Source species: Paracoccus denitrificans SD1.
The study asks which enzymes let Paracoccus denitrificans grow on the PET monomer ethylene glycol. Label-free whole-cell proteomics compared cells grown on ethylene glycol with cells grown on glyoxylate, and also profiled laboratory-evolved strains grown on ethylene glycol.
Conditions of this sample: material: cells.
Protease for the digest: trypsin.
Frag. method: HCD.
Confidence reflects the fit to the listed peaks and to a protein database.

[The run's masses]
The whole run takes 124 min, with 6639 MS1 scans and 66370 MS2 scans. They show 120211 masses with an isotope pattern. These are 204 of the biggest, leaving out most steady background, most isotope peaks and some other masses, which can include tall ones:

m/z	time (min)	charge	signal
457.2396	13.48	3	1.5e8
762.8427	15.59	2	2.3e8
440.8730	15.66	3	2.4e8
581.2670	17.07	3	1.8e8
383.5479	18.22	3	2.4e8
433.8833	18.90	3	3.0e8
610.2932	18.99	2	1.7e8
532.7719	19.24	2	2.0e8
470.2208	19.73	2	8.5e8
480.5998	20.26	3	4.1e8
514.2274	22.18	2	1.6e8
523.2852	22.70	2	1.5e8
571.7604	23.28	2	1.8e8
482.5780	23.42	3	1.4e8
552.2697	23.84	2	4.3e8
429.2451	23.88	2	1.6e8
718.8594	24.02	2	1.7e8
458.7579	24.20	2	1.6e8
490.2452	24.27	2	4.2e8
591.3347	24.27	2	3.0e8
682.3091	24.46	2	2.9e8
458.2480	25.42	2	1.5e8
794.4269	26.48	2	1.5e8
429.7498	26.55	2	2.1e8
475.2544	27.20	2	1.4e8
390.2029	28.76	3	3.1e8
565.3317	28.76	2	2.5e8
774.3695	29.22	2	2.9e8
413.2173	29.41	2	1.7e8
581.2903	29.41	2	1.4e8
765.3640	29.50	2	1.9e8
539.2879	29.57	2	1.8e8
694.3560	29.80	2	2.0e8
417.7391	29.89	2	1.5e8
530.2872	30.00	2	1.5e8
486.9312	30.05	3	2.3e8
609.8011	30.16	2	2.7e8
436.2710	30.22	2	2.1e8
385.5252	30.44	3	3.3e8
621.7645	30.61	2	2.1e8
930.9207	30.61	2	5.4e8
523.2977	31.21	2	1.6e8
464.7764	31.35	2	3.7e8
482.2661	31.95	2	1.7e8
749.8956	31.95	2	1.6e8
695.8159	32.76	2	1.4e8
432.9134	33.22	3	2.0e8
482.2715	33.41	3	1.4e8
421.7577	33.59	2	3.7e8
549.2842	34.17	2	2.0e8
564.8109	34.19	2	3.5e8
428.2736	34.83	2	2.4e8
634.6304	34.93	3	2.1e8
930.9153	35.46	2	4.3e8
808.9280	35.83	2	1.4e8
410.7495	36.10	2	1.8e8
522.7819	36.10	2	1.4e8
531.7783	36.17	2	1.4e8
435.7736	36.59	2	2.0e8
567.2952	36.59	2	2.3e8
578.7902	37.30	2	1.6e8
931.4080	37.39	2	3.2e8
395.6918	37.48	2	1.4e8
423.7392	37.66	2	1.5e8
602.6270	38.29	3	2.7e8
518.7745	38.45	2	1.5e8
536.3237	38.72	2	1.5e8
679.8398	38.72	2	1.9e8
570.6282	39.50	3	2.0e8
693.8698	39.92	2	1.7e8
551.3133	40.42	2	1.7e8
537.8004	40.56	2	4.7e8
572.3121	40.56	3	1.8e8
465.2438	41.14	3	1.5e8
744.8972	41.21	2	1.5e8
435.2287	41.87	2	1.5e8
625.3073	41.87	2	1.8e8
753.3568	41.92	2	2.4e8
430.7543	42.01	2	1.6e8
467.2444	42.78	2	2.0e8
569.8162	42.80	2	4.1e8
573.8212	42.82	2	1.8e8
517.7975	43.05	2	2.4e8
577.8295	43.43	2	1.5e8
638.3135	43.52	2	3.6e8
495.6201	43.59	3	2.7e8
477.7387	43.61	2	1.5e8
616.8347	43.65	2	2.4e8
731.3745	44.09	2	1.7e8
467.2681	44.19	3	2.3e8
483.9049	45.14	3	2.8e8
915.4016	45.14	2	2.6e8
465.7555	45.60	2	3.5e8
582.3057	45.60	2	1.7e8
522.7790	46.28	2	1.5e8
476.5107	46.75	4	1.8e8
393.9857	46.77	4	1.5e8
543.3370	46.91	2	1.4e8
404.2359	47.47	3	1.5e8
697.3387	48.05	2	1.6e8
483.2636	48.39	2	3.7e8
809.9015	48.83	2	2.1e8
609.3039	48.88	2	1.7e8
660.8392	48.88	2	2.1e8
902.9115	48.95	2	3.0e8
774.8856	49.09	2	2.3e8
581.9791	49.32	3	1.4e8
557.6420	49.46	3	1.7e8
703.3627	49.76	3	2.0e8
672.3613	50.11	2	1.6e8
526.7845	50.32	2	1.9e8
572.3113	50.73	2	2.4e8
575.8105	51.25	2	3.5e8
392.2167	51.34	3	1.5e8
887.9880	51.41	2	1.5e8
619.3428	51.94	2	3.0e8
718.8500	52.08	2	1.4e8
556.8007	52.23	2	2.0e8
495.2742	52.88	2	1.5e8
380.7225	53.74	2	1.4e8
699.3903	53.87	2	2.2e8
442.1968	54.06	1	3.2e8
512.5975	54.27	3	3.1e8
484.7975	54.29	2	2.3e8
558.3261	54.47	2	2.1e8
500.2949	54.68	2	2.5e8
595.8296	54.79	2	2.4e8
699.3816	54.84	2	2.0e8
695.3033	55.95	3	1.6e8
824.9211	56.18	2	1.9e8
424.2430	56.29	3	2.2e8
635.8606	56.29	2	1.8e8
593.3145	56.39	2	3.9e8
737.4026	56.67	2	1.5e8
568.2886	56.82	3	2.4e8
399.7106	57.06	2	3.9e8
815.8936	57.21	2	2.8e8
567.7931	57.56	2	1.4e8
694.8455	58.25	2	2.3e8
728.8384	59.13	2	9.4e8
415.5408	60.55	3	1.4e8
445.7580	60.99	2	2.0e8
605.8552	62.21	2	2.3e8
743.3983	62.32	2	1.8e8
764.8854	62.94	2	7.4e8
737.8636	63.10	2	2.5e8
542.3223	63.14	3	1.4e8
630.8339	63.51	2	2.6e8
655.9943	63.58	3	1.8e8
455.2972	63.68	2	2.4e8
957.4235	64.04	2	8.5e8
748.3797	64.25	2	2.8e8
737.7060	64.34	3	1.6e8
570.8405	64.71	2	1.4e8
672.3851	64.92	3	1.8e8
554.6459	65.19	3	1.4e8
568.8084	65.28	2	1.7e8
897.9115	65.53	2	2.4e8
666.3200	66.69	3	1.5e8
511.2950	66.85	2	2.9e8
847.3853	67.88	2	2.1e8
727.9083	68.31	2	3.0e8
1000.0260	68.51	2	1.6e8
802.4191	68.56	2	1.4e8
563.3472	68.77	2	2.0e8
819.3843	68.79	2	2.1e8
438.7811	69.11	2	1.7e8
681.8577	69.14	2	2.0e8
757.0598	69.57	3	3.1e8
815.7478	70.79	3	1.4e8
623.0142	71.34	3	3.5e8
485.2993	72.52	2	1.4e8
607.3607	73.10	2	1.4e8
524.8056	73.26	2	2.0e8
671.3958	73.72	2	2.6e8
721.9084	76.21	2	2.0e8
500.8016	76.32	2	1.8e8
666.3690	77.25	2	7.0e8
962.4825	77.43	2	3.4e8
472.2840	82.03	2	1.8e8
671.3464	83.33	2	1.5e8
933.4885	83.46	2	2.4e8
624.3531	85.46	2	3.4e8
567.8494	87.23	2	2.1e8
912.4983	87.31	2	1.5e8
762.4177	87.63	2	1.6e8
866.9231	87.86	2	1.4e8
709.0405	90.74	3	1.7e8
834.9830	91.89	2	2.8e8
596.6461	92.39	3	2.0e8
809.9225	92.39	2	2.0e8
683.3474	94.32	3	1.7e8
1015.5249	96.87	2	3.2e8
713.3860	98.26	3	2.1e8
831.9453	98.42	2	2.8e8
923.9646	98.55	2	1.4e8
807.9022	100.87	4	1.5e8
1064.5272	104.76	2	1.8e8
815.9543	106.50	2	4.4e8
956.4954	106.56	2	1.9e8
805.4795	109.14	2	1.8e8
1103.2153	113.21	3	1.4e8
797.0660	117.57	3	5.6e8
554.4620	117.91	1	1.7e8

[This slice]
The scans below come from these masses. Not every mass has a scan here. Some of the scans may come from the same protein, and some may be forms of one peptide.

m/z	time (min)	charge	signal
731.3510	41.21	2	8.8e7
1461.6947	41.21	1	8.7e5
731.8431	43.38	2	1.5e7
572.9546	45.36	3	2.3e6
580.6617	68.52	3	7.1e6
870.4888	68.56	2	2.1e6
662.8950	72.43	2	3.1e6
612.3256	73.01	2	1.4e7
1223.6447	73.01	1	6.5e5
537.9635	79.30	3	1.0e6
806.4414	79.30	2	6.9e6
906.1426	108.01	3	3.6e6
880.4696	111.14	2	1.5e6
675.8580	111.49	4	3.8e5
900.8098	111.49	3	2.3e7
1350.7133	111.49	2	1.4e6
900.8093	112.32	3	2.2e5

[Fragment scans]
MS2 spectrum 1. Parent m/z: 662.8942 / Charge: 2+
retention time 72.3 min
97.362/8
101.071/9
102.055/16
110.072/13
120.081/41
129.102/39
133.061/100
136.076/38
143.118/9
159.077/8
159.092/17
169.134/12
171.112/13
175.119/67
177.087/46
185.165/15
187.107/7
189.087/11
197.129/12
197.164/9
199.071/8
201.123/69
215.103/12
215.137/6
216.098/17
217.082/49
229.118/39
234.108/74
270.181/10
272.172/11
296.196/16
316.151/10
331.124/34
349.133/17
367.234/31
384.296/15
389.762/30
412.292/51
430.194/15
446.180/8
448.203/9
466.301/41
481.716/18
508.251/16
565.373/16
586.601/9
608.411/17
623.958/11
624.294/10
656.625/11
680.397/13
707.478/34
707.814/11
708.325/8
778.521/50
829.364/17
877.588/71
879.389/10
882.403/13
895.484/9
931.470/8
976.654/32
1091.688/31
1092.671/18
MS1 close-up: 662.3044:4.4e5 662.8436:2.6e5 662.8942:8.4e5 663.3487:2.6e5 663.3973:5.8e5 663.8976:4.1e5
Possible peptides:
1) KLGIPVVAVVDTN (99%)
Peaks accounted for:
97.362/8 ?
101.071/9 ?
102.055/16 ?
110.072/13 ?
120.081/41 ?
129.102/39 ?
133.061/100 y1
136.076/38 ?
143.118/9 int(LG-CO)
159.077/8 ?
159.092/17 ?
169.134/12 int(PV-CO)
171.112/13 int(LG)
175.119/67 ?
177.087/46 ?
185.165/15 ?
187.107/7 int(VD-CO)
189.087/11 ?
197.129/12 int(PV)
197.164/9 ?
199.071/8 ?
201.123/69 ?
215.103/12 int(VD)
215.137/6 ?
216.098/17 y2-H2O
217.082/49 y2-NH3
229.118/39 ?
234.108/74 y2
270.181/10 int(VVA)
272.172/11 ?
296.196/16 b6-NH3 2+
316.151/10 int(VDT)
331.124/34 y3-H2O
349.133/17 y3
367.234/31 int(GIPV)
384.296/15 a4
389.762/30 b8 2+
412.292/51 b4
430.194/15 y4-H2O
446.180/8 ?
448.203/9 y4
466.301/41 int(PVVAV)
481.716/18 ?
508.251/16 ?
565.373/16 int(PVVAVV)
586.601/9 ?
608.411/17 b6
623.958/11 ?
624.294/10 ?
656.625/11 ?
680.397/13 ?
707.478/34 b7
707.814/11 ?
708.325/8 ?
778.521/50 b8
829.364/17 ?
877.588/71 b9
879.389/10 ?
882.403/13 ?
895.484/9 y9-H2O
931.470/8 ?
976.654/32 b10
1091.688/31 b11
1092.671/18 ?

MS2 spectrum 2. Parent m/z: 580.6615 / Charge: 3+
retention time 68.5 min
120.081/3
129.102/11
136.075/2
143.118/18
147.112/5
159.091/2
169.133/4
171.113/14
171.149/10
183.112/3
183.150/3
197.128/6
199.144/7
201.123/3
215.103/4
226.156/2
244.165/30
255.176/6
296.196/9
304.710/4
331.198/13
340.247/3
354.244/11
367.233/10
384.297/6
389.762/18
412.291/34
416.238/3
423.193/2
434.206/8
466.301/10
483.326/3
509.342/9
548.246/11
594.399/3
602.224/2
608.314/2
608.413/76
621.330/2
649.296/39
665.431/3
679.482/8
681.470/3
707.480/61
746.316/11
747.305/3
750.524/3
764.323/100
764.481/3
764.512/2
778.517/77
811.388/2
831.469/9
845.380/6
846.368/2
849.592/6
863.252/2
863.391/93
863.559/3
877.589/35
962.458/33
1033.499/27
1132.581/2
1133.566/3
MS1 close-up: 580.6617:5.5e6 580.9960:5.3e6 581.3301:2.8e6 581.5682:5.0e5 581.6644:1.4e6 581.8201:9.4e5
Compared with scan 1, this peptide measures about 415.19 Da heavier. Shared peaks include that scan's b4, b6, b7, b8, b8 2+ and b9. Moved by the same mass: scan 1's y1 to 548.246 (y5 here), y2 to 649.296 (y6 here), y3 to 764.323 (y7 here), y4 to 863.391 (y8 here).
Possible peptides:
1) KLGIPVVAVVDTNCSPK (90%)
Peaks accounted for:
120.081/3 ?
129.102/11 y1-H2O
136.075/2 ?
143.118/18 int(LG-CO)
147.112/5 y1
159.091/2 ?
169.133/4 int(PV-CO)
171.113/14 int(LG)
171.149/10 int(VV-CO)
183.112/3 ?
183.150/3 ?
197.128/6 int(PV)
199.144/7 int(VV)
201.123/3 ?
215.103/4 int(VD)
226.156/2 y2-H2O
244.165/30 y2
255.176/6 b5 2+
296.196/9 b6-NH3 2+
304.710/4 b6 2+
331.198/13 y3
340.247/3 ?
354.244/11 b7 2+
367.233/10 int(GIPV)
384.297/6 a4
389.762/18 b8 2+
412.291/34 b4
416.238/3 ?
423.193/2 y8-H2O 2+
434.206/8 y4
466.301/10 int(PVVAV)
483.326/3 ?
509.342/9 b5
548.246/11 y5
594.399/3 ?
602.224/2 ?
608.314/2 ?
608.413/76 b6
621.330/2 ?
649.296/39 y6
665.431/3 ?
679.482/8 a7
681.470/3 ?
707.480/61 b7
746.316/11 y7-H2O
747.305/3 ?
750.524/3 a8
764.323/100 y7
764.481/3 ?
764.512/2 ?
778.517/77 b8
811.388/2 ?
831.469/9 ?
845.380/6 y8-H2O
846.368/2 y8-NH3
849.592/6 a9
863.252/2 ?
863.391/93 y8
863.559/3 ?
877.589/35 b9
962.458/33 y9
1033.499/27 y10
1132.581/2 ?
1133.566/3 ?

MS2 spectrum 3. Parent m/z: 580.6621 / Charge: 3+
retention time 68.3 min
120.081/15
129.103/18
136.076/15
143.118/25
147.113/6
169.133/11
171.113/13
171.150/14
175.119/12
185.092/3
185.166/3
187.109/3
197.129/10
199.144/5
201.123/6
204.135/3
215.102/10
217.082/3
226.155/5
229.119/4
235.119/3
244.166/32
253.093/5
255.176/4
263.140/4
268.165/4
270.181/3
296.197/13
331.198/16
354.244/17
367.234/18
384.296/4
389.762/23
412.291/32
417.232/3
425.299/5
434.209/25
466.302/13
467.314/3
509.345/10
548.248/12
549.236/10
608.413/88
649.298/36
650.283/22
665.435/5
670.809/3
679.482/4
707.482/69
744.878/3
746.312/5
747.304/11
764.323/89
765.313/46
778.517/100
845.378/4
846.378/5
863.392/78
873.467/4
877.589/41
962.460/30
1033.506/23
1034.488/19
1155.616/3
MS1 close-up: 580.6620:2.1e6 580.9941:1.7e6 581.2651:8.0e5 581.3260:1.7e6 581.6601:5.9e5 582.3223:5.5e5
The same precursor as scan 2 and at about the same time. Recurring here: scan 2's y3, y4, y5, y6, y7, y8, y9 and y10.
Possible peptides:
1) KLGIPVVAVVDTNCSPK (90%)
Peaks accounted for:
120.081/15 ?
129.103/18 y1-H2O
136.076/15 ?
143.118/25 int(LG-CO)
147.113/6 y1
169.133/11 int(PV-CO)
171.113/13 int(LG)
171.150/14 int(VV-CO)
175.119/12 ?
185.092/3 int(SP)
185.166/3 ?
187.109/3 int(VD-CO)
197.129/10 int(PV)
199.144/5 int(VV)
201.123/6 ?
204.135/3 ?
215.102/10 int(VD)
217.082/3 int(DT)
226.155/5 y2-H2O
229.119/4 ?
235.119/3 ?
244.166/32 y2
253.093/5 ?
255.176/4 b5 2+
263.140/4 ?
268.165/4 int(GIP)
270.181/3 int(VVA)
296.197/13 b6-NH3 2+
331.198/16 y3
354.244/17 b7 2+
367.234/18 int(GIPV)
384.296/4 a4
389.762/23 b8 2+
412.291/32 b4
417.232/3 ?
425.299/5 ?
434.209/25 y4
466.302/13 int(PVVAV)
467.314/3 ?
509.345/10 b5
548.248/12 y5
549.236/10 ?
608.413/88 b6
649.298/36 y6
650.283/22 ?
665.435/5 ?
670.809/3 ?
679.482/4 a7
707.482/69 b7
744.878/3 ?
746.312/5 y7-H2O
747.304/11 y7-NH3
764.323/89 y7
765.313/46 ?
778.517/100 b8
845.378/4 y8-H2O
846.378/5 ?
863.392/78 y8
873.467/4 ?
877.589/41 b9
962.460/30 y9
1033.506/23 y10
1034.488/19 ?
1155.616/3 ?

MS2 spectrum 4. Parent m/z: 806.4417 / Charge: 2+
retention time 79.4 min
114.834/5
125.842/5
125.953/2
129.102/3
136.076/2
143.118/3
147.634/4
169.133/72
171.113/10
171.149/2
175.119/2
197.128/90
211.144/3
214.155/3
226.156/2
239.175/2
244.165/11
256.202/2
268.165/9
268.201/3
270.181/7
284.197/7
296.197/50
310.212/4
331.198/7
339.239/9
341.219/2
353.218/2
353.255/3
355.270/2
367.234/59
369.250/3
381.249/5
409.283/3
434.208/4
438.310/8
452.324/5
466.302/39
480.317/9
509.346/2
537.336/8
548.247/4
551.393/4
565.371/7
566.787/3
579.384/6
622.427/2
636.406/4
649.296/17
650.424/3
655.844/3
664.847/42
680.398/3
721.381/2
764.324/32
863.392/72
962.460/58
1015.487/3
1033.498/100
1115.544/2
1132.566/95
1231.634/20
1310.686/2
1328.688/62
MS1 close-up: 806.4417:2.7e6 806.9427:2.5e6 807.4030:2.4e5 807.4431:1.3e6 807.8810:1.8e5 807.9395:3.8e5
Compared with scan 2, the neutral mass is about 128.09 Da lighter. The peaks in common include that scan's y3, y4, y5, y6, y7, y8, y9 and y10. Shifted by that mass: that scan's b4 to 284.197 (b3 here), b5 to 381.249 (b4 here), b6 to 480.317 (b5 here), b7 to 579.384 (b6 here), b8 to 650.424 (b7 here).
Possible peptides:
1) LGIPVVAVVDTNCSPK (90%)
Peaks accounted for:
114.834/5 ?
125.842/5 ?
125.953/2 ?
129.102/3 y1-H2O
136.076/2 ?
143.118/3 a2
147.634/4 ?
169.133/72 int(PV-CO)
171.113/10 b2
171.149/2 ?
175.119/2 ?
197.128/90 int(PV)
211.144/3 int(IP)
214.155/3 ?
226.156/2 y2-H2O
239.175/2 ?
244.165/11 y2
256.202/2 a3
268.165/9 int(GIP)
268.201/3 ?
270.181/7 int(VVA)
284.197/7 b3
296.197/50 int(PVV)
310.212/4 int(IPV)
331.198/7 y3
339.239/9 ?
341.219/2 ?
353.218/2 ?
353.255/3 a4
355.270/2 ?
367.234/59 int(GIPV)
369.250/3 int(VVAV)
381.249/5 b4
409.283/3 int(IPVV)
434.208/4 y4
438.310/8 ?
452.324/5 a5
466.302/39 int(PVVAV)
480.317/9 b5
509.346/2 ?
537.336/8 ?
548.247/4 y5
551.393/4 a6
565.371/7 int(PVVAVV)
566.787/3 y11 2+
579.384/6 b6
622.427/2 a7
636.406/4 ?
649.296/17 y6
650.424/3 b7
655.844/3 y13-H2O 2+
664.847/42 y13 2+
680.398/3 ?
721.381/2 ?
764.324/32 y7
863.392/72 y8
962.460/58 y9
1015.487/3 y10-H2O
1033.498/100 y10
1115.544/2 y11-NH3
1132.566/95 y11
1231.634/20 y12
1310.686/2 y13-H2O
1328.688/62 y13

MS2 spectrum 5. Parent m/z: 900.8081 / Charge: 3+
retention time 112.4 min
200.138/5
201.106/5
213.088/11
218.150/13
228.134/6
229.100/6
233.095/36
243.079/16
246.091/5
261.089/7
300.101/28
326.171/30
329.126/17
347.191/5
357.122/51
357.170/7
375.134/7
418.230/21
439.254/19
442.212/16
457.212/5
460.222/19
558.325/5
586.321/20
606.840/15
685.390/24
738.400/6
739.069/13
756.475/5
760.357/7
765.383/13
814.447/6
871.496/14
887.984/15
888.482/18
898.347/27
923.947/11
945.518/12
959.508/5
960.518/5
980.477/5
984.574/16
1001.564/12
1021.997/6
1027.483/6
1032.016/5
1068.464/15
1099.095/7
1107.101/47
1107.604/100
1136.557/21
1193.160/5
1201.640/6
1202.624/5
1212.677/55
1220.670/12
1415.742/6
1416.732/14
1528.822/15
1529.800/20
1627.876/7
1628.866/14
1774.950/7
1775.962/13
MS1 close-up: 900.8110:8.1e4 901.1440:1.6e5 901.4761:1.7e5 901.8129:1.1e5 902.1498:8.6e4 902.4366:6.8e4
Possible peptides:
1) EMGGLPDLLFVIDVNKEDLAIAEAK (99%)
Peaks accounted for:
200.138/5 y2-H2O
201.106/5 y4-NH3 2+
213.088/11 ?
218.150/13 y2
228.134/6 int(GGL)
229.100/6 ?
233.095/36 a2
243.079/16 b2-H2O
246.091/5 int(MGG)
261.089/7 b2
300.101/28 b3-H2O
326.171/30 int(LPD)
329.126/17 ?
347.191/5 y3
357.122/51 b4-H2O
357.170/7 ?
375.134/7 b4
418.230/21 y4
439.254/19 int(LPDL)
442.212/16 ?
457.212/5 ?
460.222/19 ?
558.325/5 ?
586.321/20 int(PDLLF)
606.840/15 ?
685.390/24 int(PDLLFV)
738.400/6 ?
739.069/13 ?
756.475/5 ?
760.357/7 ?
765.383/13 ?
814.447/6 y15 2+
871.496/14 ?
887.984/15 y16 2+
888.482/18 y16 2+ iso1
898.347/27 ?
923.947/11 ?
945.518/12 ?
959.508/5 y9
960.518/5 y9 iso1
980.477/5 ?
984.574/16 ?
1001.564/12 ?
1021.997/6 ?
1027.483/6 ?
1032.016/5 ?
1068.464/15 ?
1099.095/7 ?
1107.101/47 y20 2+
1107.604/100 y20 2+ iso1
1136.557/21 ?
1193.160/5 ?
1201.640/6 y11
1202.624/5 ?
1212.677/55 ?
1220.670/12 y23 2+
1415.742/6 y13
1416.732/14 ?
1528.822/15 y14
1529.800/20 ?
1627.876/7 y15
1628.866/14 ?
1774.950/7 y16
1775.962/13 y16 iso1

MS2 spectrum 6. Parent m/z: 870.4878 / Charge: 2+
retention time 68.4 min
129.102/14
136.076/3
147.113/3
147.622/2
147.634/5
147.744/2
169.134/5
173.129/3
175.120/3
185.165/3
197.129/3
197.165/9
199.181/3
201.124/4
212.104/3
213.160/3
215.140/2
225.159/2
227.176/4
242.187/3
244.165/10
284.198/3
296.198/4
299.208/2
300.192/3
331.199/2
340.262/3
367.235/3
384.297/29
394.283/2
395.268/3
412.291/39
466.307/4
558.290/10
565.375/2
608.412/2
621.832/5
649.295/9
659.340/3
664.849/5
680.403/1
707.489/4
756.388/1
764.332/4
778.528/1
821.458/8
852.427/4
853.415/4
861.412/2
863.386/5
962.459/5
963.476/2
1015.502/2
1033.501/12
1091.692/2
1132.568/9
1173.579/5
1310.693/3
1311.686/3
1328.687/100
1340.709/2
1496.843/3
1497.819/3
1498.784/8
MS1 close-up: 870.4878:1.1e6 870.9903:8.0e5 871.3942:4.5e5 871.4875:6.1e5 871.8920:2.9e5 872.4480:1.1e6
The same neutral mass as scan 2, in a different charge state and at about the same time. Shared peaks include scan 2's y1, y2, y3, y6, y7, y8, y9 and y10.
Possible peptides:
1) KLGIPVVAVVDTNCSPK (90%)
Peaks accounted for:
129.102/14 y1-H2O
136.076/3 ?
147.113/3 y1
147.622/2 ?
147.634/5 ?
147.744/2 ?
169.134/5 int(PV-CO)
173.129/3 ?
175.120/3 ?
185.165/3 ?
197.129/3 int(PV)
197.165/9 ?
199.181/3 ?
201.124/4 ?
212.104/3 ?
213.160/3 ?
215.140/2 ?
225.159/2 b2-NH3
227.176/4 ?
242.187/3 b2
244.165/10 y2
284.198/3 int(LGI)
296.198/4 int(PVV)
299.208/2 b3
300.192/3 ?
331.199/2 y3
340.262/3 ?
367.235/3 int(GIPV)
384.297/29 a4
394.283/2 b4-H2O
395.268/3 b4-NH3
412.291/39 b4
466.307/4 int(PVVAV)
558.290/10 ?
565.375/2 int(PVVAVV)
608.412/2 b6
621.832/5 ?
649.295/9 y6
659.340/3 ?
664.849/5 y13 2+
680.403/1 ?
707.489/4 b7
756.388/1 ?
764.332/4 y7
778.528/1 b8
821.458/8 ?
852.427/4 ?
853.415/4 ?
861.412/2 ?
863.386/5 y8
962.459/5 y9
963.476/2 ?
1015.502/2 y10-H2O
1033.501/12 y10
1091.692/2 b11
1132.568/9 y11
1173.579/5 ?
1310.693/3 y13-H2O
1311.686/3 y13-NH3
1328.687/100 y13
1340.709/2 ?
1496.843/3 b15
1497.819/3 ?
1498.784/8 y15

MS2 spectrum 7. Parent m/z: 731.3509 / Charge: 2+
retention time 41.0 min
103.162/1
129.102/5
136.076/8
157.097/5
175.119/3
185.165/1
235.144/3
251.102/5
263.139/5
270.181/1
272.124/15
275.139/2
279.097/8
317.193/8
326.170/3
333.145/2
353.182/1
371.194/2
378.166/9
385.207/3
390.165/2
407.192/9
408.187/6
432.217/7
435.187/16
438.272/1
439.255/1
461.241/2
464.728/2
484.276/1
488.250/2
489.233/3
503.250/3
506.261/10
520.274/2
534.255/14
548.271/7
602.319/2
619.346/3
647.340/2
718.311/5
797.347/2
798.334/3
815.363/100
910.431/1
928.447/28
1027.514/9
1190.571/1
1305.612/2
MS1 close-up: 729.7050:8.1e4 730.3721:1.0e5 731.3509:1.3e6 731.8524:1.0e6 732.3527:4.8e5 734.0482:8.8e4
Possible peptides:
1) GVDYVIPGNDDAAR (99%)
Peaks accounted for:
103.162/1 ?
129.102/5 a2
136.076/8 Imm-Y
157.097/5 b2
175.119/3 y1
185.165/1 ?
235.144/3 int(YV-CO)
251.102/5 int(DY-CO)
263.139/5 int(YV)
270.181/1 ?
272.124/15 b3
275.139/2 ?
279.097/8 int(DY)
317.193/8 y3
326.170/3 ?
333.145/2 ?
353.182/1 ?
371.194/2 ?
378.166/9 int(VDY)
385.207/3 ?
390.165/2 ?
407.192/9 a4
408.187/6 y8 2+
432.217/7 y4
435.187/16 b4
438.272/1 ?
439.255/1 ?
461.241/2 ?
464.728/2 y9 2+
484.276/1 ?
488.250/2 ?
489.233/3 ?
503.250/3 ?
506.261/10 a5
520.274/2 ?
534.255/14 b5
548.271/7 ?
602.319/2 ?
619.346/3 a6
647.340/2 b6
718.311/5 y7
797.347/2 y8-H2O
798.334/3 y8-NH3
815.363/100 y8
910.431/1 y9-H2O
928.447/28 y9
1027.514/9 y10
1190.571/1 y11
1305.612/2 y12

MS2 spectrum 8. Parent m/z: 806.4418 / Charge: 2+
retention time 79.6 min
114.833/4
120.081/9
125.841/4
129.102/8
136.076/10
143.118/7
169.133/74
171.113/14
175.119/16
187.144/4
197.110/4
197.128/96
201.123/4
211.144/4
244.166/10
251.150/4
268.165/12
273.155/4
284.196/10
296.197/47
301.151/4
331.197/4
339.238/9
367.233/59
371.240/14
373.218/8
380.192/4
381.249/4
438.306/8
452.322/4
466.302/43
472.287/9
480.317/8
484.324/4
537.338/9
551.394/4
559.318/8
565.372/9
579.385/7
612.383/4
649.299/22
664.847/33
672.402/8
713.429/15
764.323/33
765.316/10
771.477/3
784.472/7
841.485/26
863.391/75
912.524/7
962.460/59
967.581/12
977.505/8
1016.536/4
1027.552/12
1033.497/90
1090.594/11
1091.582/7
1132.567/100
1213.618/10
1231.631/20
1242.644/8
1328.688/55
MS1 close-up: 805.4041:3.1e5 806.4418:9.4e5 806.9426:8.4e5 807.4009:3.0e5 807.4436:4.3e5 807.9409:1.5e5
Same precursor as scan 4 and at about the same time. The peaks in common include scan 4's y7, y8, y9, y10, y11, y12, y13 and y13 2+.
Possible peptides:
1) LGIPVVAVVDTNCSPK (90%)
Peaks accounted for:
114.833/4 ?
120.081/9 ?
125.841/4 ?
129.102/8 y1-H2O
136.076/10 ?
143.118/7 a2
169.133/74 int(PV-CO)
171.113/14 b2
175.119/16 ?
187.144/4 ?
197.110/4 ?
197.128/96 int(PV)
201.123/4 ?
211.144/4 int(IP)
244.166/10 y2
251.150/4 ?
268.165/12 int(GIP)
273.155/4 ?
284.196/10 b3
296.197/47 int(PVV)
301.151/4 ?
331.197/4 y3
339.238/9 ?
367.233/59 int(GIPV)
371.240/14 ?
373.218/8 ?
380.192/4 ?
381.249/4 b4
438.306/8 ?
452.322/4 a5
466.302/43 int(PVVAV)
472.287/9 ?
480.317/8 b5
484.324/4 ?
537.338/9 ?
551.394/4 a6
559.318/8 ?
565.372/9 int(PVVAVV)
579.385/7 b6
612.383/4 ?
649.299/22 y6
664.847/33 y13 2+
672.402/8 ?
713.429/15 ?
764.323/33 y7
765.316/10 ?
771.477/3 ?
784.472/7 ?
841.485/26 ?
863.391/75 y8
912.524/7 ?
962.460/59 y9
967.581/12 ?
977.505/8 ?
1016.536/4 ?
1027.552/12 ?
1033.497/90 y10
1090.594/11 ?
1091.582/7 ?
1132.567/100 y11
1213.618/10 y12-H2O
1231.631/20 y12
1242.644/8 ?
1328.688/55 y13
Probable second peptide in the scan: GAPESAHLTLLLGEDAGATQLPVR, charge 3, m/z 806.10; its peaks: y1 175.119, y3 371.240, y4 484.324, y5 612.383, y6 713.429, y7 784.472, y8 841.485, y9 912.524, b10 977.505, y10 1027.552, b11 1090.594

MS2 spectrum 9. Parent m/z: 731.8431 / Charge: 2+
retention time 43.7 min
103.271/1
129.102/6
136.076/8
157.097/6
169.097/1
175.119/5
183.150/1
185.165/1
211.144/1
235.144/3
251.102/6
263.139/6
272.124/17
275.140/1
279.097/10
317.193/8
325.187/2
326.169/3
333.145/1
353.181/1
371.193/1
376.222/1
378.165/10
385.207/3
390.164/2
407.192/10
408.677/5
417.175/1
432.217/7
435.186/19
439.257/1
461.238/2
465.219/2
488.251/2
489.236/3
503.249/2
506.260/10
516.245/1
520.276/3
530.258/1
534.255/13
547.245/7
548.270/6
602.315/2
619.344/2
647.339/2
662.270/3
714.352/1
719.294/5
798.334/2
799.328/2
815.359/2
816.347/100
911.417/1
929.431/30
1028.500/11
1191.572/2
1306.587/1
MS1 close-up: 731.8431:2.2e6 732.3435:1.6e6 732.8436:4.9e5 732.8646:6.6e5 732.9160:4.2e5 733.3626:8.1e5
Compared with scan 7, the neutral mass is about 0.98 Da heavier. Shared peaks include that scan's b2, b3, b4, b5, b6, y1, y3 and y4. Moved by the same mass, divided by the ion's charge: scan 7's y7 to 719.294, y8 to 816.347, y8 2+ to 408.677, y9 to 929.431, y9 2+ to 465.219.
Possible peptides:
1) GVDYVIPGN[Deamidated]DDAAR (99%)
Peaks accounted for:
103.271/1 ?
129.102/6 a2
136.076/8 Imm-Y
157.097/6 b2
169.097/1 ?
175.119/5 y1
183.150/1 int(IP-CO)
185.165/1 ?
211.144/1 int(IP)
235.144/3 int(YV-CO)
251.102/6 int(DY-CO)
263.139/6 int(YV)
272.124/17 b3
275.140/1 ?
279.097/10 int(DY)
317.193/8 y3
325.187/2 ?
326.169/3 ?
333.145/1 ?
353.181/1 ?
371.193/1 ?
376.222/1 int(YVI)
378.165/10 int(VDY)
385.207/3 ?
390.164/2 ?
407.192/10 a4
408.677/5 y8 2+
417.175/1 b4-H2O
432.217/7 y4
435.186/19 b4
439.257/1 ?
461.238/2 ?
465.219/2 y9 2+
488.251/2 ?
489.236/3 ?
503.249/2 ?
506.260/10 a5
516.245/1 b5-H2O
520.276/3 ?
530.258/1 ?
534.255/13 b5
547.245/7 y5
548.270/6 ?
602.315/2 ?
619.344/2 a6
647.339/2 b6
662.270/3 y6
714.352/1 ?
719.294/5 y7
798.334/2 y8-H2O
799.328/2 y8-NH3
815.359/2 ?
816.347/100 y8
911.417/1 y9-H2O
929.431/30 y9
1028.500/11 y10
1191.572/2 y11
1306.587/1 y12

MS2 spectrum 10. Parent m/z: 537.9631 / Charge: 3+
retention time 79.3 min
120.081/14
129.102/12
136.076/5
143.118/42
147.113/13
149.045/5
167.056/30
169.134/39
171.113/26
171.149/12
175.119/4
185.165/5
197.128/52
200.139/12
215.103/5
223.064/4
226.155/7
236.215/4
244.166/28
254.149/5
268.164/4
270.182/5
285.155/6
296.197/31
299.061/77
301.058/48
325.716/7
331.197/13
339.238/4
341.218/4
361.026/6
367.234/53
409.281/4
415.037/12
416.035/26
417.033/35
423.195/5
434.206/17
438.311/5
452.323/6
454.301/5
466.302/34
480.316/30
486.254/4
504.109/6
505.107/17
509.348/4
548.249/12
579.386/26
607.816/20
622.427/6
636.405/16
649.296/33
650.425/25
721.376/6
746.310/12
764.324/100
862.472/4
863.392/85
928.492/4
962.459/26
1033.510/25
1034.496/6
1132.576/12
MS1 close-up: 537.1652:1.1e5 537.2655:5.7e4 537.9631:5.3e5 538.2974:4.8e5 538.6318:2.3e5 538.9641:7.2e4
The same neutral mass as scan 4, in a different charge state and at about the same time. The peaks in common include scan 4's y4, y5, y6, y7, y8, y9, y10 and y11.
Possible peptides:
1) LGIPVVAVVDTNCSPK (90%)
Peaks accounted for:
120.081/14 ?
129.102/12 y1-H2O
136.076/5 ?
143.118/42 a2
147.113/13 y1
149.045/5 ?
167.056/30 ?
169.134/39 int(PV-CO)
171.113/26 b2
171.149/12 ?
175.119/4 ?
185.165/5 ?
197.128/52 int(PV)
200.139/12 ?
215.103/5 int(VD)
223.064/4 ?
226.155/7 y2-H2O
236.215/4 ?
244.166/28 y2
254.149/5 ?
268.164/4 int(GIP)
270.182/5 int(VVA)
285.155/6 ?
296.197/31 int(PVV)
299.061/77 ?
301.058/48 ?
325.716/7 ?
331.197/13 y3
339.238/4 ?
341.218/4 ?
361.026/6 ?
367.234/53 int(GIPV)
409.281/4 int(IPVV)
415.037/12 ?
416.035/26 ?
417.033/35 ?
423.195/5 y8-H2O 2+
434.206/17 y4
438.311/5 ?
452.323/6 a5
454.301/5 ?
466.302/34 int(PVVAV)
480.316/30 b5
486.254/4 ?
504.109/6 ?
505.107/17 ?
509.348/4 ?
548.249/12 y5
579.386/26 b6
607.816/20 ?
622.427/6 a7
636.405/16 ?
649.296/33 y6
650.425/25 b7
721.376/6 ?
746.310/12 y7-H2O
764.324/100 y7
862.472/4 ?
863.392/85 y8
928.492/4 ?
962.459/26 y9
1033.510/25 y10
1034.496/6 ?
1132.576/12 y11

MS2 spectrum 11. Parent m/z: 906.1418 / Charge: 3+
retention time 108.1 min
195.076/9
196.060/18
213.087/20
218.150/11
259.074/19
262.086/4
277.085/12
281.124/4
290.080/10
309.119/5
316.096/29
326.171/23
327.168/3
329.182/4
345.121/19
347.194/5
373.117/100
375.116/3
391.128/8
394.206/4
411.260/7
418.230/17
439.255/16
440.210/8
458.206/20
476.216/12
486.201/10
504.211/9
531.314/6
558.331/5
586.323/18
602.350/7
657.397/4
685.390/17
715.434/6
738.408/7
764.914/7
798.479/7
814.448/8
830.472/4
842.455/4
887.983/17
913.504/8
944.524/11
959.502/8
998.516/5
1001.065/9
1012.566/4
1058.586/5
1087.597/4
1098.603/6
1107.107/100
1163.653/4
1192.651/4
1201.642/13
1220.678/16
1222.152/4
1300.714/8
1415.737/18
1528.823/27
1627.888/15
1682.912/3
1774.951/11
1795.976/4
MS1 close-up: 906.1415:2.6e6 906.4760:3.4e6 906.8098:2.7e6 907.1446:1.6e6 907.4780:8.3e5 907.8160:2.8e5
Relative to scan 5, this peptide measures about 16.00 Da heavier. Recurring here: that scan's y13, y14, y15, y15 2+, y16, y16 2+, y20 2+ and y23 2+. Shifted by that mass: that scan's b2 to 277.085, b4 to 391.128.
Possible peptides:
1) EM[Oxidation]GGLPDLLFVIDVNKEDLAIAEAK (99%)
Peaks accounted for:
195.076/9 ?
196.060/18 ?
213.087/20 b2-CH4SO
218.150/11 y2
259.074/19 b2-H2O
262.086/4 int(M[Oxidation]GG)
277.085/12 b2
281.124/4 ?
290.080/10 ?
309.119/5 ?
316.096/29 b3-H2O
326.171/23 int(LPD)
327.168/3 ?
329.182/4 y3-H2O
345.121/19 ?
347.194/5 y3
373.117/100 b4-H2O
375.116/3 ?
391.128/8 b4
394.206/4 ?
411.260/7 ?
418.230/17 y4
439.255/16 int(LPDL)
440.210/8 b5-CH4SO
458.206/20 ?
476.216/12 a5
486.201/10 b5-H2O
504.211/9 b5
531.314/6 y5
558.331/5 ?
586.323/18 int(PDLLF)
602.350/7 y6
657.397/4 ?
685.390/17 int(PDLLFV)
715.434/6 y7
738.408/7 ?
764.914/7 y14 2+
798.479/7 ?
814.448/8 y15 2+
830.472/4 ?
842.455/4 ?
887.983/17 y16 2+
913.504/8 ?
944.524/11 y17 2+
959.502/8 y9
998.516/5 ?
1001.065/9 y18 2+
1012.566/4 ?
1058.586/5 y19 2+
1087.597/4 y10
1098.603/6 ?
1107.107/100 y20 2+
1163.653/4 y21 2+
1192.651/4 ?
1201.642/13 y11
1220.678/16 y23 2+
1222.152/4 ?
1300.714/8 y12
1415.737/18 y13
1528.823/27 y14
1627.888/15 y15
1682.912/3 ?
1774.951/11 y16
1795.976/4 ?

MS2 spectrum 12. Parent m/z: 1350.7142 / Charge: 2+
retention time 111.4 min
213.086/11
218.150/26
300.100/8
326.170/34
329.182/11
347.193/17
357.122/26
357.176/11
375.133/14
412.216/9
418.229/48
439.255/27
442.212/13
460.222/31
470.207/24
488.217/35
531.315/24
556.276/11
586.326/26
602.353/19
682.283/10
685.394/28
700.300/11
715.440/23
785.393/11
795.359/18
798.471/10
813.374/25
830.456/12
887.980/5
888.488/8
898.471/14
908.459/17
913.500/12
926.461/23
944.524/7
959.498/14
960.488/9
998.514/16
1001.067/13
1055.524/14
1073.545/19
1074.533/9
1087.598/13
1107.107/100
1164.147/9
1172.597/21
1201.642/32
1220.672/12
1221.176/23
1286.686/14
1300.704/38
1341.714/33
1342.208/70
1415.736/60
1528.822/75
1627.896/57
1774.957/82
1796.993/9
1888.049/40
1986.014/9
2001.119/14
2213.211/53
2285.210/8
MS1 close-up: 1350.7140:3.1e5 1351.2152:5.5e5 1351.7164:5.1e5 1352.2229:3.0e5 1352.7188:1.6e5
Same neutral mass as scan 5, at another charge. The peaks in common include that scan's y11, y13, y14, y15, y16, y16 2+, y20 2+ and y23 2+.
Possible peptides:
1) EMGGLPDLLFVIDVNKEDLAIAEAK (99%)
Peaks accounted for:
213.086/11 int(PD)
218.150/26 y2
300.100/8 b3-H2O
326.170/34 int(LPD)
329.182/11 y3-H2O
347.193/17 y3
357.122/26 b4-H2O
357.176/11 ?
375.133/14 b4
412.216/9 ?
418.229/48 y4
439.255/27 int(LPDL)
442.212/13 ?
460.222/31 a5
470.207/24 b5-H2O
488.217/35 b5
531.315/24 y5
556.276/11 ?
586.326/26 int(PDLLF)
602.353/19 y6
682.283/10 b7-H2O
685.394/28 int(PDLLFV)
700.300/11 b7
715.440/23 y7
785.393/11 ?
795.359/18 b8-H2O
798.471/10 ?
813.374/25 b8
830.456/12 y8
887.980/5 y16 2+
888.488/8 y16 2+ iso1
898.471/14 a9
908.459/17 b9-H2O
913.500/12 ?
926.461/23 b9
944.524/7 y17 2+
959.498/14 y9
960.488/9 ?
998.514/16 ?
1001.067/13 y18 2+
1055.524/14 b10-H2O
1073.545/19 b10
1074.533/9 ?
1087.598/13 y10
1107.107/100 y20 2+
1164.147/9 ?
1172.597/21 b11
1201.642/32 y11
1220.672/12 y23 2+
1221.176/23 y23 2+ iso1
1286.686/14 ?
1300.704/38 y12
1341.714/33 prec-H2O 2+
1342.208/70 prec-NH3 2+
1415.736/60 y13
1528.822/75 y14
1627.896/57 y15
1774.957/82 y16
1796.993/9 ?
1888.049/40 y17
1986.014/9 b18
2001.119/14 y18
2213.211/53 y20
2285.210/8 ?

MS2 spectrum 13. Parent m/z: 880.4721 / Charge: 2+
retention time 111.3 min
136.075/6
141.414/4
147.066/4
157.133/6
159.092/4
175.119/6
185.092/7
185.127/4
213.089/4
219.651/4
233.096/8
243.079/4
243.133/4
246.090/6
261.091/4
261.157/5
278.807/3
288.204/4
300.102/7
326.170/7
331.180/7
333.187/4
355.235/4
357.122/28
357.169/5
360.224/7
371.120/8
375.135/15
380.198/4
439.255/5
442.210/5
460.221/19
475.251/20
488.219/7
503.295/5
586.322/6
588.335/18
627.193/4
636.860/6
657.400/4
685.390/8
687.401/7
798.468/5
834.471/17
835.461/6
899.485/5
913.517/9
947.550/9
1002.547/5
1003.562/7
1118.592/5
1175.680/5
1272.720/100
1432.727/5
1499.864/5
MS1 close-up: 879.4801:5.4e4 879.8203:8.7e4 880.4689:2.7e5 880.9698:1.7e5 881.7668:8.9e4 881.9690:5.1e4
Relative to scan 5, this peptide measures about 940.47 Da lighter. The peaks in common include scan 5's b2 and b4. Moved by the same mass, divided by the ion's charge: that scan's y14 to 588.335 (y5 here), y15 to 687.401 (y6 here), y16 to 834.471 (y7 here), y20 2+ to 636.860 (y11 2+ here).
Possible peptides:
1) EMGGLPDLLFVIDVNK (70%)
2) EMGGLPDLIFVIDVNK (30%)
Peaks accounted for (top candidate):
136.075/6 ?
141.414/4 ?
147.066/4 ?
157.133/6 ?
159.092/4 ?
175.119/6 ?
185.092/7 int(PD-CO)
185.127/4 ?
213.089/4 int(PD)
219.651/4 ?
233.096/8 a2
243.079/4 b2-H2O
243.133/4 ?
246.090/6 int(MGG)
261.091/4 b2
261.157/5 y2
278.807/3 ?
288.204/4 ?
300.102/7 b3-H2O
326.170/7 int(LPD)
331.180/7 ?
333.187/4 ?
355.235/4 ?
357.122/28 b4-H2O
357.169/5 ?
360.224/7 y3
371.120/8 ?
375.135/15 b4
380.198/4 ?
439.255/5 int(LPDL)
442.210/5 ?
460.221/19 a5
475.251/20 y4
488.219/7 b5
503.295/5 ?
586.322/6 int(PDLLF)
588.335/18 y5
627.193/4 ?
636.860/6 y11 2+
657.400/4 ?
685.390/8 int(PDLLFV)
687.401/7 y6
798.468/5 ?
834.471/17 y7
835.461/6 ?
899.485/5 ?
913.517/9 ?
947.550/9 y8
1002.547/5 ?
1003.562/7 ?
1118.592/5 ?
1175.680/5 y10
1272.720/100 y11
1432.727/5 ?
1499.864/5 y14

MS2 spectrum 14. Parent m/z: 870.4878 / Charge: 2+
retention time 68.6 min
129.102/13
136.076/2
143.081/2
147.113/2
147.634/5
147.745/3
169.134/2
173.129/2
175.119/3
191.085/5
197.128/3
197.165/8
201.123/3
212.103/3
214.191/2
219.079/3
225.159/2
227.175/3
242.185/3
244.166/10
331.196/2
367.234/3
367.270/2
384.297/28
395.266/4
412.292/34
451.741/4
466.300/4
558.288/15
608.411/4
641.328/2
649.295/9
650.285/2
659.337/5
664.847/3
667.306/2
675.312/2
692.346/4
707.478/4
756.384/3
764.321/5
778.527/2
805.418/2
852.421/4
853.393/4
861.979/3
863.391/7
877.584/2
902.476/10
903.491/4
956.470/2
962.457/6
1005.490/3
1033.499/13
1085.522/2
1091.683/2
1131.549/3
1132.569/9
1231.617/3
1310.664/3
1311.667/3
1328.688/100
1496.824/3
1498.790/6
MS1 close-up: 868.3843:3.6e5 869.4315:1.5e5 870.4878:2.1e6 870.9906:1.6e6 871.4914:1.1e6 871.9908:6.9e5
Same precursor as scan 6 and at about the same time. The peaks in common include that scan's y7, y8, y9, y10, y11, y13, y13 2+ and y15.
Possible peptides:
1) KLGIPVVAVVDTNCSPK (90%)
Peaks accounted for:
129.102/13 y1-H2O
136.076/2 ?
143.081/2 ?
147.113/2 y1
147.634/5 ?
147.745/3 ?
169.134/2 int(PV-CO)
173.129/2 ?
175.119/3 ?
191.085/5 ?
197.128/3 int(PV)
197.165/8 ?
201.123/3 ?
212.103/3 ?
214.191/2 a2
219.079/3 ?
225.159/2 b2-NH3
227.175/3 ?
242.185/3 b2
244.166/10 y2
331.196/2 y3
367.234/3 int(GIPV)
367.270/2 ?
384.297/28 a4
395.266/4 b4-NH3
412.292/34 b4
451.741/4 ?
466.300/4 int(PVVAV)
558.288/15 ?
608.411/4 b6
641.328/2 ?
649.295/9 y6
650.285/2 ?
659.337/5 ?
664.847/3 y13 2+
667.306/2 ?
675.312/2 ?
692.346/4 ?
707.478/4 b7
756.384/3 ?
764.321/5 y7
778.527/2 b8
805.418/2 ?
852.421/4 ?
853.393/4 ?
861.979/3 prec-NH3 2+
863.391/7 y8
877.584/2 b9
902.476/10 ?
903.491/4 ?
956.470/2 ?
962.457/6 y9
1005.490/3 ?
1033.499/13 y10
1085.522/2 ?
1091.683/2 b11
1131.549/3 ?
1132.569/9 y11
1231.617/3 y12
1310.664/3 y13-H2O
1311.667/3 y13-NH3
1328.688/100 y13
1496.824/3 b15
1498.790/6 y15

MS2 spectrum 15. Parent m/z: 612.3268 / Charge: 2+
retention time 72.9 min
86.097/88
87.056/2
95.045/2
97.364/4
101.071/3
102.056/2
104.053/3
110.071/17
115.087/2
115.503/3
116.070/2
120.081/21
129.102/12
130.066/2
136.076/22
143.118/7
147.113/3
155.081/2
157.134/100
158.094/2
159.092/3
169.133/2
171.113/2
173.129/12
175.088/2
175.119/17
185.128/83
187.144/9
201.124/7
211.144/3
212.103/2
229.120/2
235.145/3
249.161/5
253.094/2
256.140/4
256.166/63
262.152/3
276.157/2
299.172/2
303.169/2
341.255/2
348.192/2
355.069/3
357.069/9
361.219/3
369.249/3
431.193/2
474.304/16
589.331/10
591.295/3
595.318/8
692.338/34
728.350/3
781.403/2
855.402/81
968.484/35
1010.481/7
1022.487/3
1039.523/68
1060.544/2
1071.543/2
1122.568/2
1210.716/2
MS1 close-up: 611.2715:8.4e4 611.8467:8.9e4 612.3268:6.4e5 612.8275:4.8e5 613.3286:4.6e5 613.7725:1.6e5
Possible peptides:
1) AIALYCDLVSR (90%)
Peaks accounted for:
86.097/88 Imm-L/I
87.056/2 ?
95.045/2 ?
97.364/4 ?
101.071/3 ?
102.056/2 ?
104.053/3 ?
110.071/17 ?
115.087/2 ?
115.503/3 ?
116.070/2 ?
120.081/21 ?
129.102/12 ?
130.066/2 ?
136.076/22 Imm-Y
143.118/7 ?
147.113/3 ?
155.081/2 ?
157.134/100 a2
158.094/2 y1-NH3
159.092/3 ?
169.133/2 ?
171.113/2 ?
173.129/12 ?
175.088/2 ?
175.119/17 y1
185.128/83 b2
187.144/9 ?
201.124/7 int(DL-CO)
211.144/3 ?
212.103/2 ?
229.120/2 int(DL)
235.145/3 ?
249.161/5 ?
253.094/2 ?
256.140/4 ?
256.166/63 b3
262.152/3 y2
276.157/2 ?
299.172/2 ?
303.169/2 ?
341.255/2 a4
348.192/2 int(ALY)
355.069/3 ?
357.069/9 ?
361.219/3 y3
369.249/3 b4
431.193/2 int(CDLV)
474.304/16 y4
589.331/10 y5
591.295/3 ?
595.318/8 ?
692.338/34 y6
728.350/3 ?
781.403/2 ?
855.402/81 y7
968.484/35 y8
1010.481/7 ?
1022.487/3 ?
1039.523/68 y9
1060.544/2 ?
1071.543/2 ?
1122.568/2 ?
1210.716/2 ?

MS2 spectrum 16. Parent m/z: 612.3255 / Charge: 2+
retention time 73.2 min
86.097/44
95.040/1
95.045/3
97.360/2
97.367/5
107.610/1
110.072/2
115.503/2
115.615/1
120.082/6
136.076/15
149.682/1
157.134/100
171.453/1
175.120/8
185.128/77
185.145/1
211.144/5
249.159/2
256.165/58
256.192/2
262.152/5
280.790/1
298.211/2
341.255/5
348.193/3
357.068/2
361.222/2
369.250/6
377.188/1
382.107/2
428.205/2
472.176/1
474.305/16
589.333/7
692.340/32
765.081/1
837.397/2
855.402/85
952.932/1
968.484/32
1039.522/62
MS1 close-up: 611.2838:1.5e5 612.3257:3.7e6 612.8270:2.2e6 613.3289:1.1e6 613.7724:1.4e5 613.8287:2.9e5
Same precursor as scan 15 and at about the same time. The peaks in common include that scan's y2, y3, y4, y5, y6, y7, y8 and y9.
Possible peptides:
1) AIALYCDLVSR (90%)
Peaks accounted for:
86.097/44 Imm-L/I
95.040/1 ?
95.045/3 ?
97.360/2 ?
97.367/5 ?
107.610/1 ?
110.072/2 ?
115.503/2 ?
115.615/1 ?
120.082/6 ?
136.076/15 Imm-Y
149.682/1 ?
157.134/100 a2
171.453/1 ?
175.120/8 y1
185.128/77 b2
185.145/1 ?
211.144/5 ?
249.159/2 ?
256.165/58 b3
256.192/2 ?
262.152/5 y2
280.790/1 ?
298.211/2 int(IAL)
341.255/5 a4
348.193/3 int(ALY)
357.068/2 ?
361.222/2 y3
369.250/6 b4
377.188/1 ?
382.107/2 int(YCD)
428.205/2 y7 2+
472.176/1 ?
474.305/16 y4
589.333/7 y5
692.340/32 y6
765.081/1 ?
837.397/2 y7-H2O
855.402/85 y7
952.932/1 ?
968.484/32 y8
1039.522/62 y9

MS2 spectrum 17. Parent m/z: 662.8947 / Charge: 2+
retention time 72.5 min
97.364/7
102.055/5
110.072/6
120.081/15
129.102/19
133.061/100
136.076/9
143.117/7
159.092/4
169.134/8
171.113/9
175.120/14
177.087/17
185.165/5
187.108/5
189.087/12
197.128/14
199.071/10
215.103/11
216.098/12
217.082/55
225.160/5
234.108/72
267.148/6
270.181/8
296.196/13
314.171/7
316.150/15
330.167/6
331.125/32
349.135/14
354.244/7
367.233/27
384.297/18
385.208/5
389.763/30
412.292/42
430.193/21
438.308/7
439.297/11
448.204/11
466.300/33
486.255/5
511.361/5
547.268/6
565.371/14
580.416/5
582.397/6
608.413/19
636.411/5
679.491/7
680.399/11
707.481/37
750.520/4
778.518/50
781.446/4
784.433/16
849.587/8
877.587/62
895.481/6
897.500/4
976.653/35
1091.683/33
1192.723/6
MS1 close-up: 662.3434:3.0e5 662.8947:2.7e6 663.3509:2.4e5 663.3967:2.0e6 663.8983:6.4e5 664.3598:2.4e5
Same precursor as scan 1 and at about the same time. The peaks in common include that scan's b8 2+, b9, b10, b11, y1, y2, y3 and y4.
Possible peptides:
1) KLGIPVVAVVDTN (99%)
Peaks accounted for:
97.364/7 ?
102.055/5 ?
110.072/6 ?
120.081/15 ?
129.102/19 ?
133.061/100 y1
136.076/9 ?
143.117/7 int(LG-CO)
159.092/4 ?
169.134/8 int(PV-CO)
171.113/9 int(LG)
175.120/14 ?
177.087/17 ?
185.165/5 ?
187.108/5 int(VD-CO)
189.087/12 ?
197.128/14 int(PV)
199.071/10 ?
215.103/11 int(VD)
216.098/12 y2-H2O
217.082/55 y2-NH3
225.160/5 b2-NH3
234.108/72 y2
267.148/6 ?
270.181/8 int(VVA)
296.196/13 b6-NH3 2+
314.171/7 int(VVD)
316.150/15 int(VDT)
330.167/6 ?
331.125/32 y3-H2O
349.135/14 y3
354.244/7 b7 2+
367.233/27 int(GIPV)
384.297/18 a4
385.208/5 int(AVVD)
389.763/30 b8 2+
412.292/42 b4
430.193/21 y4-H2O
438.308/7 ?
439.297/11 b9 2+
448.204/11 y4
466.300/33 int(PVVAV)
486.255/5 ?
511.361/5 ?
547.268/6 y5
565.371/14 int(PVVAVV)
580.416/5 a6
582.397/6 ?
608.413/19 b6
636.411/5 ?
679.491/7 a7
680.399/11 ?
707.481/37 b7
750.520/4 a8
778.518/50 b8
781.446/4 ?
784.433/16 ?
849.587/8 a9
877.587/62 b9
895.481/6 y9-H2O
897.500/4 ?
976.653/35 b10
1091.683/33 b11
1192.723/6 b12

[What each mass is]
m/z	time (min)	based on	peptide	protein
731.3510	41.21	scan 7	GVDYVIPGNDDAAR	rpsB
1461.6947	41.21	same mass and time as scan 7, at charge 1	GVDYVIPGNDDAAR	rpsB
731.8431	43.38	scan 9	GVDYVIPGN[Deamidated]DDAAR	rpsB
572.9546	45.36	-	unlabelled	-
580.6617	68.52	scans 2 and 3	KLGIPVVAVVDTNCSPK	rpsB
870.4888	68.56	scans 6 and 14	KLGIPVVAVVDTNCSPK	rpsB
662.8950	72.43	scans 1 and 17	KLGIPVVAVVDTN	rpsB
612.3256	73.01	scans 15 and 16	AIALYCDLVSR	rpsB
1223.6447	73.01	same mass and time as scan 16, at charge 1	AIALYCDLVSR	rpsB
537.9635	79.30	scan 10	LGIPVVAVVDTNCSPK	rpsB
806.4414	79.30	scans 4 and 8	LGIPVVAVVDTNCSPK	rpsB
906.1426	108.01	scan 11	EM[Oxidation]GGLPDLLFVIDVNKEDLAIAEAK	rpsB
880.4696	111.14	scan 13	EMGGLPDLLFVIDVNK (I or L uncertain)	rpsB
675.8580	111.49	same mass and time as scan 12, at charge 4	EMGGLPDLLFVIDVNKEDLAIAEAK	rpsB
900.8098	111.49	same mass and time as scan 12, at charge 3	EMGGLPDLLFVIDVNKEDLAIAEAK	rpsB
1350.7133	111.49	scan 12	EMGGLPDLLFVIDVNKEDLAIAEAK	rpsB
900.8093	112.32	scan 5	EMGGLPDLLFVIDVNKEDLAIAEAK	rpsB

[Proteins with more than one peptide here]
- Scans 1, 2, 3, 4, 5, 6, 7, 8, 9, 10, 11, 12, 13, 14, 15, 16 and 17: 7 peptides of Small ribosomal subunit protein uS2 (rpsB, A1B8E9). These scans cover residues 156-222 of its 261 residues.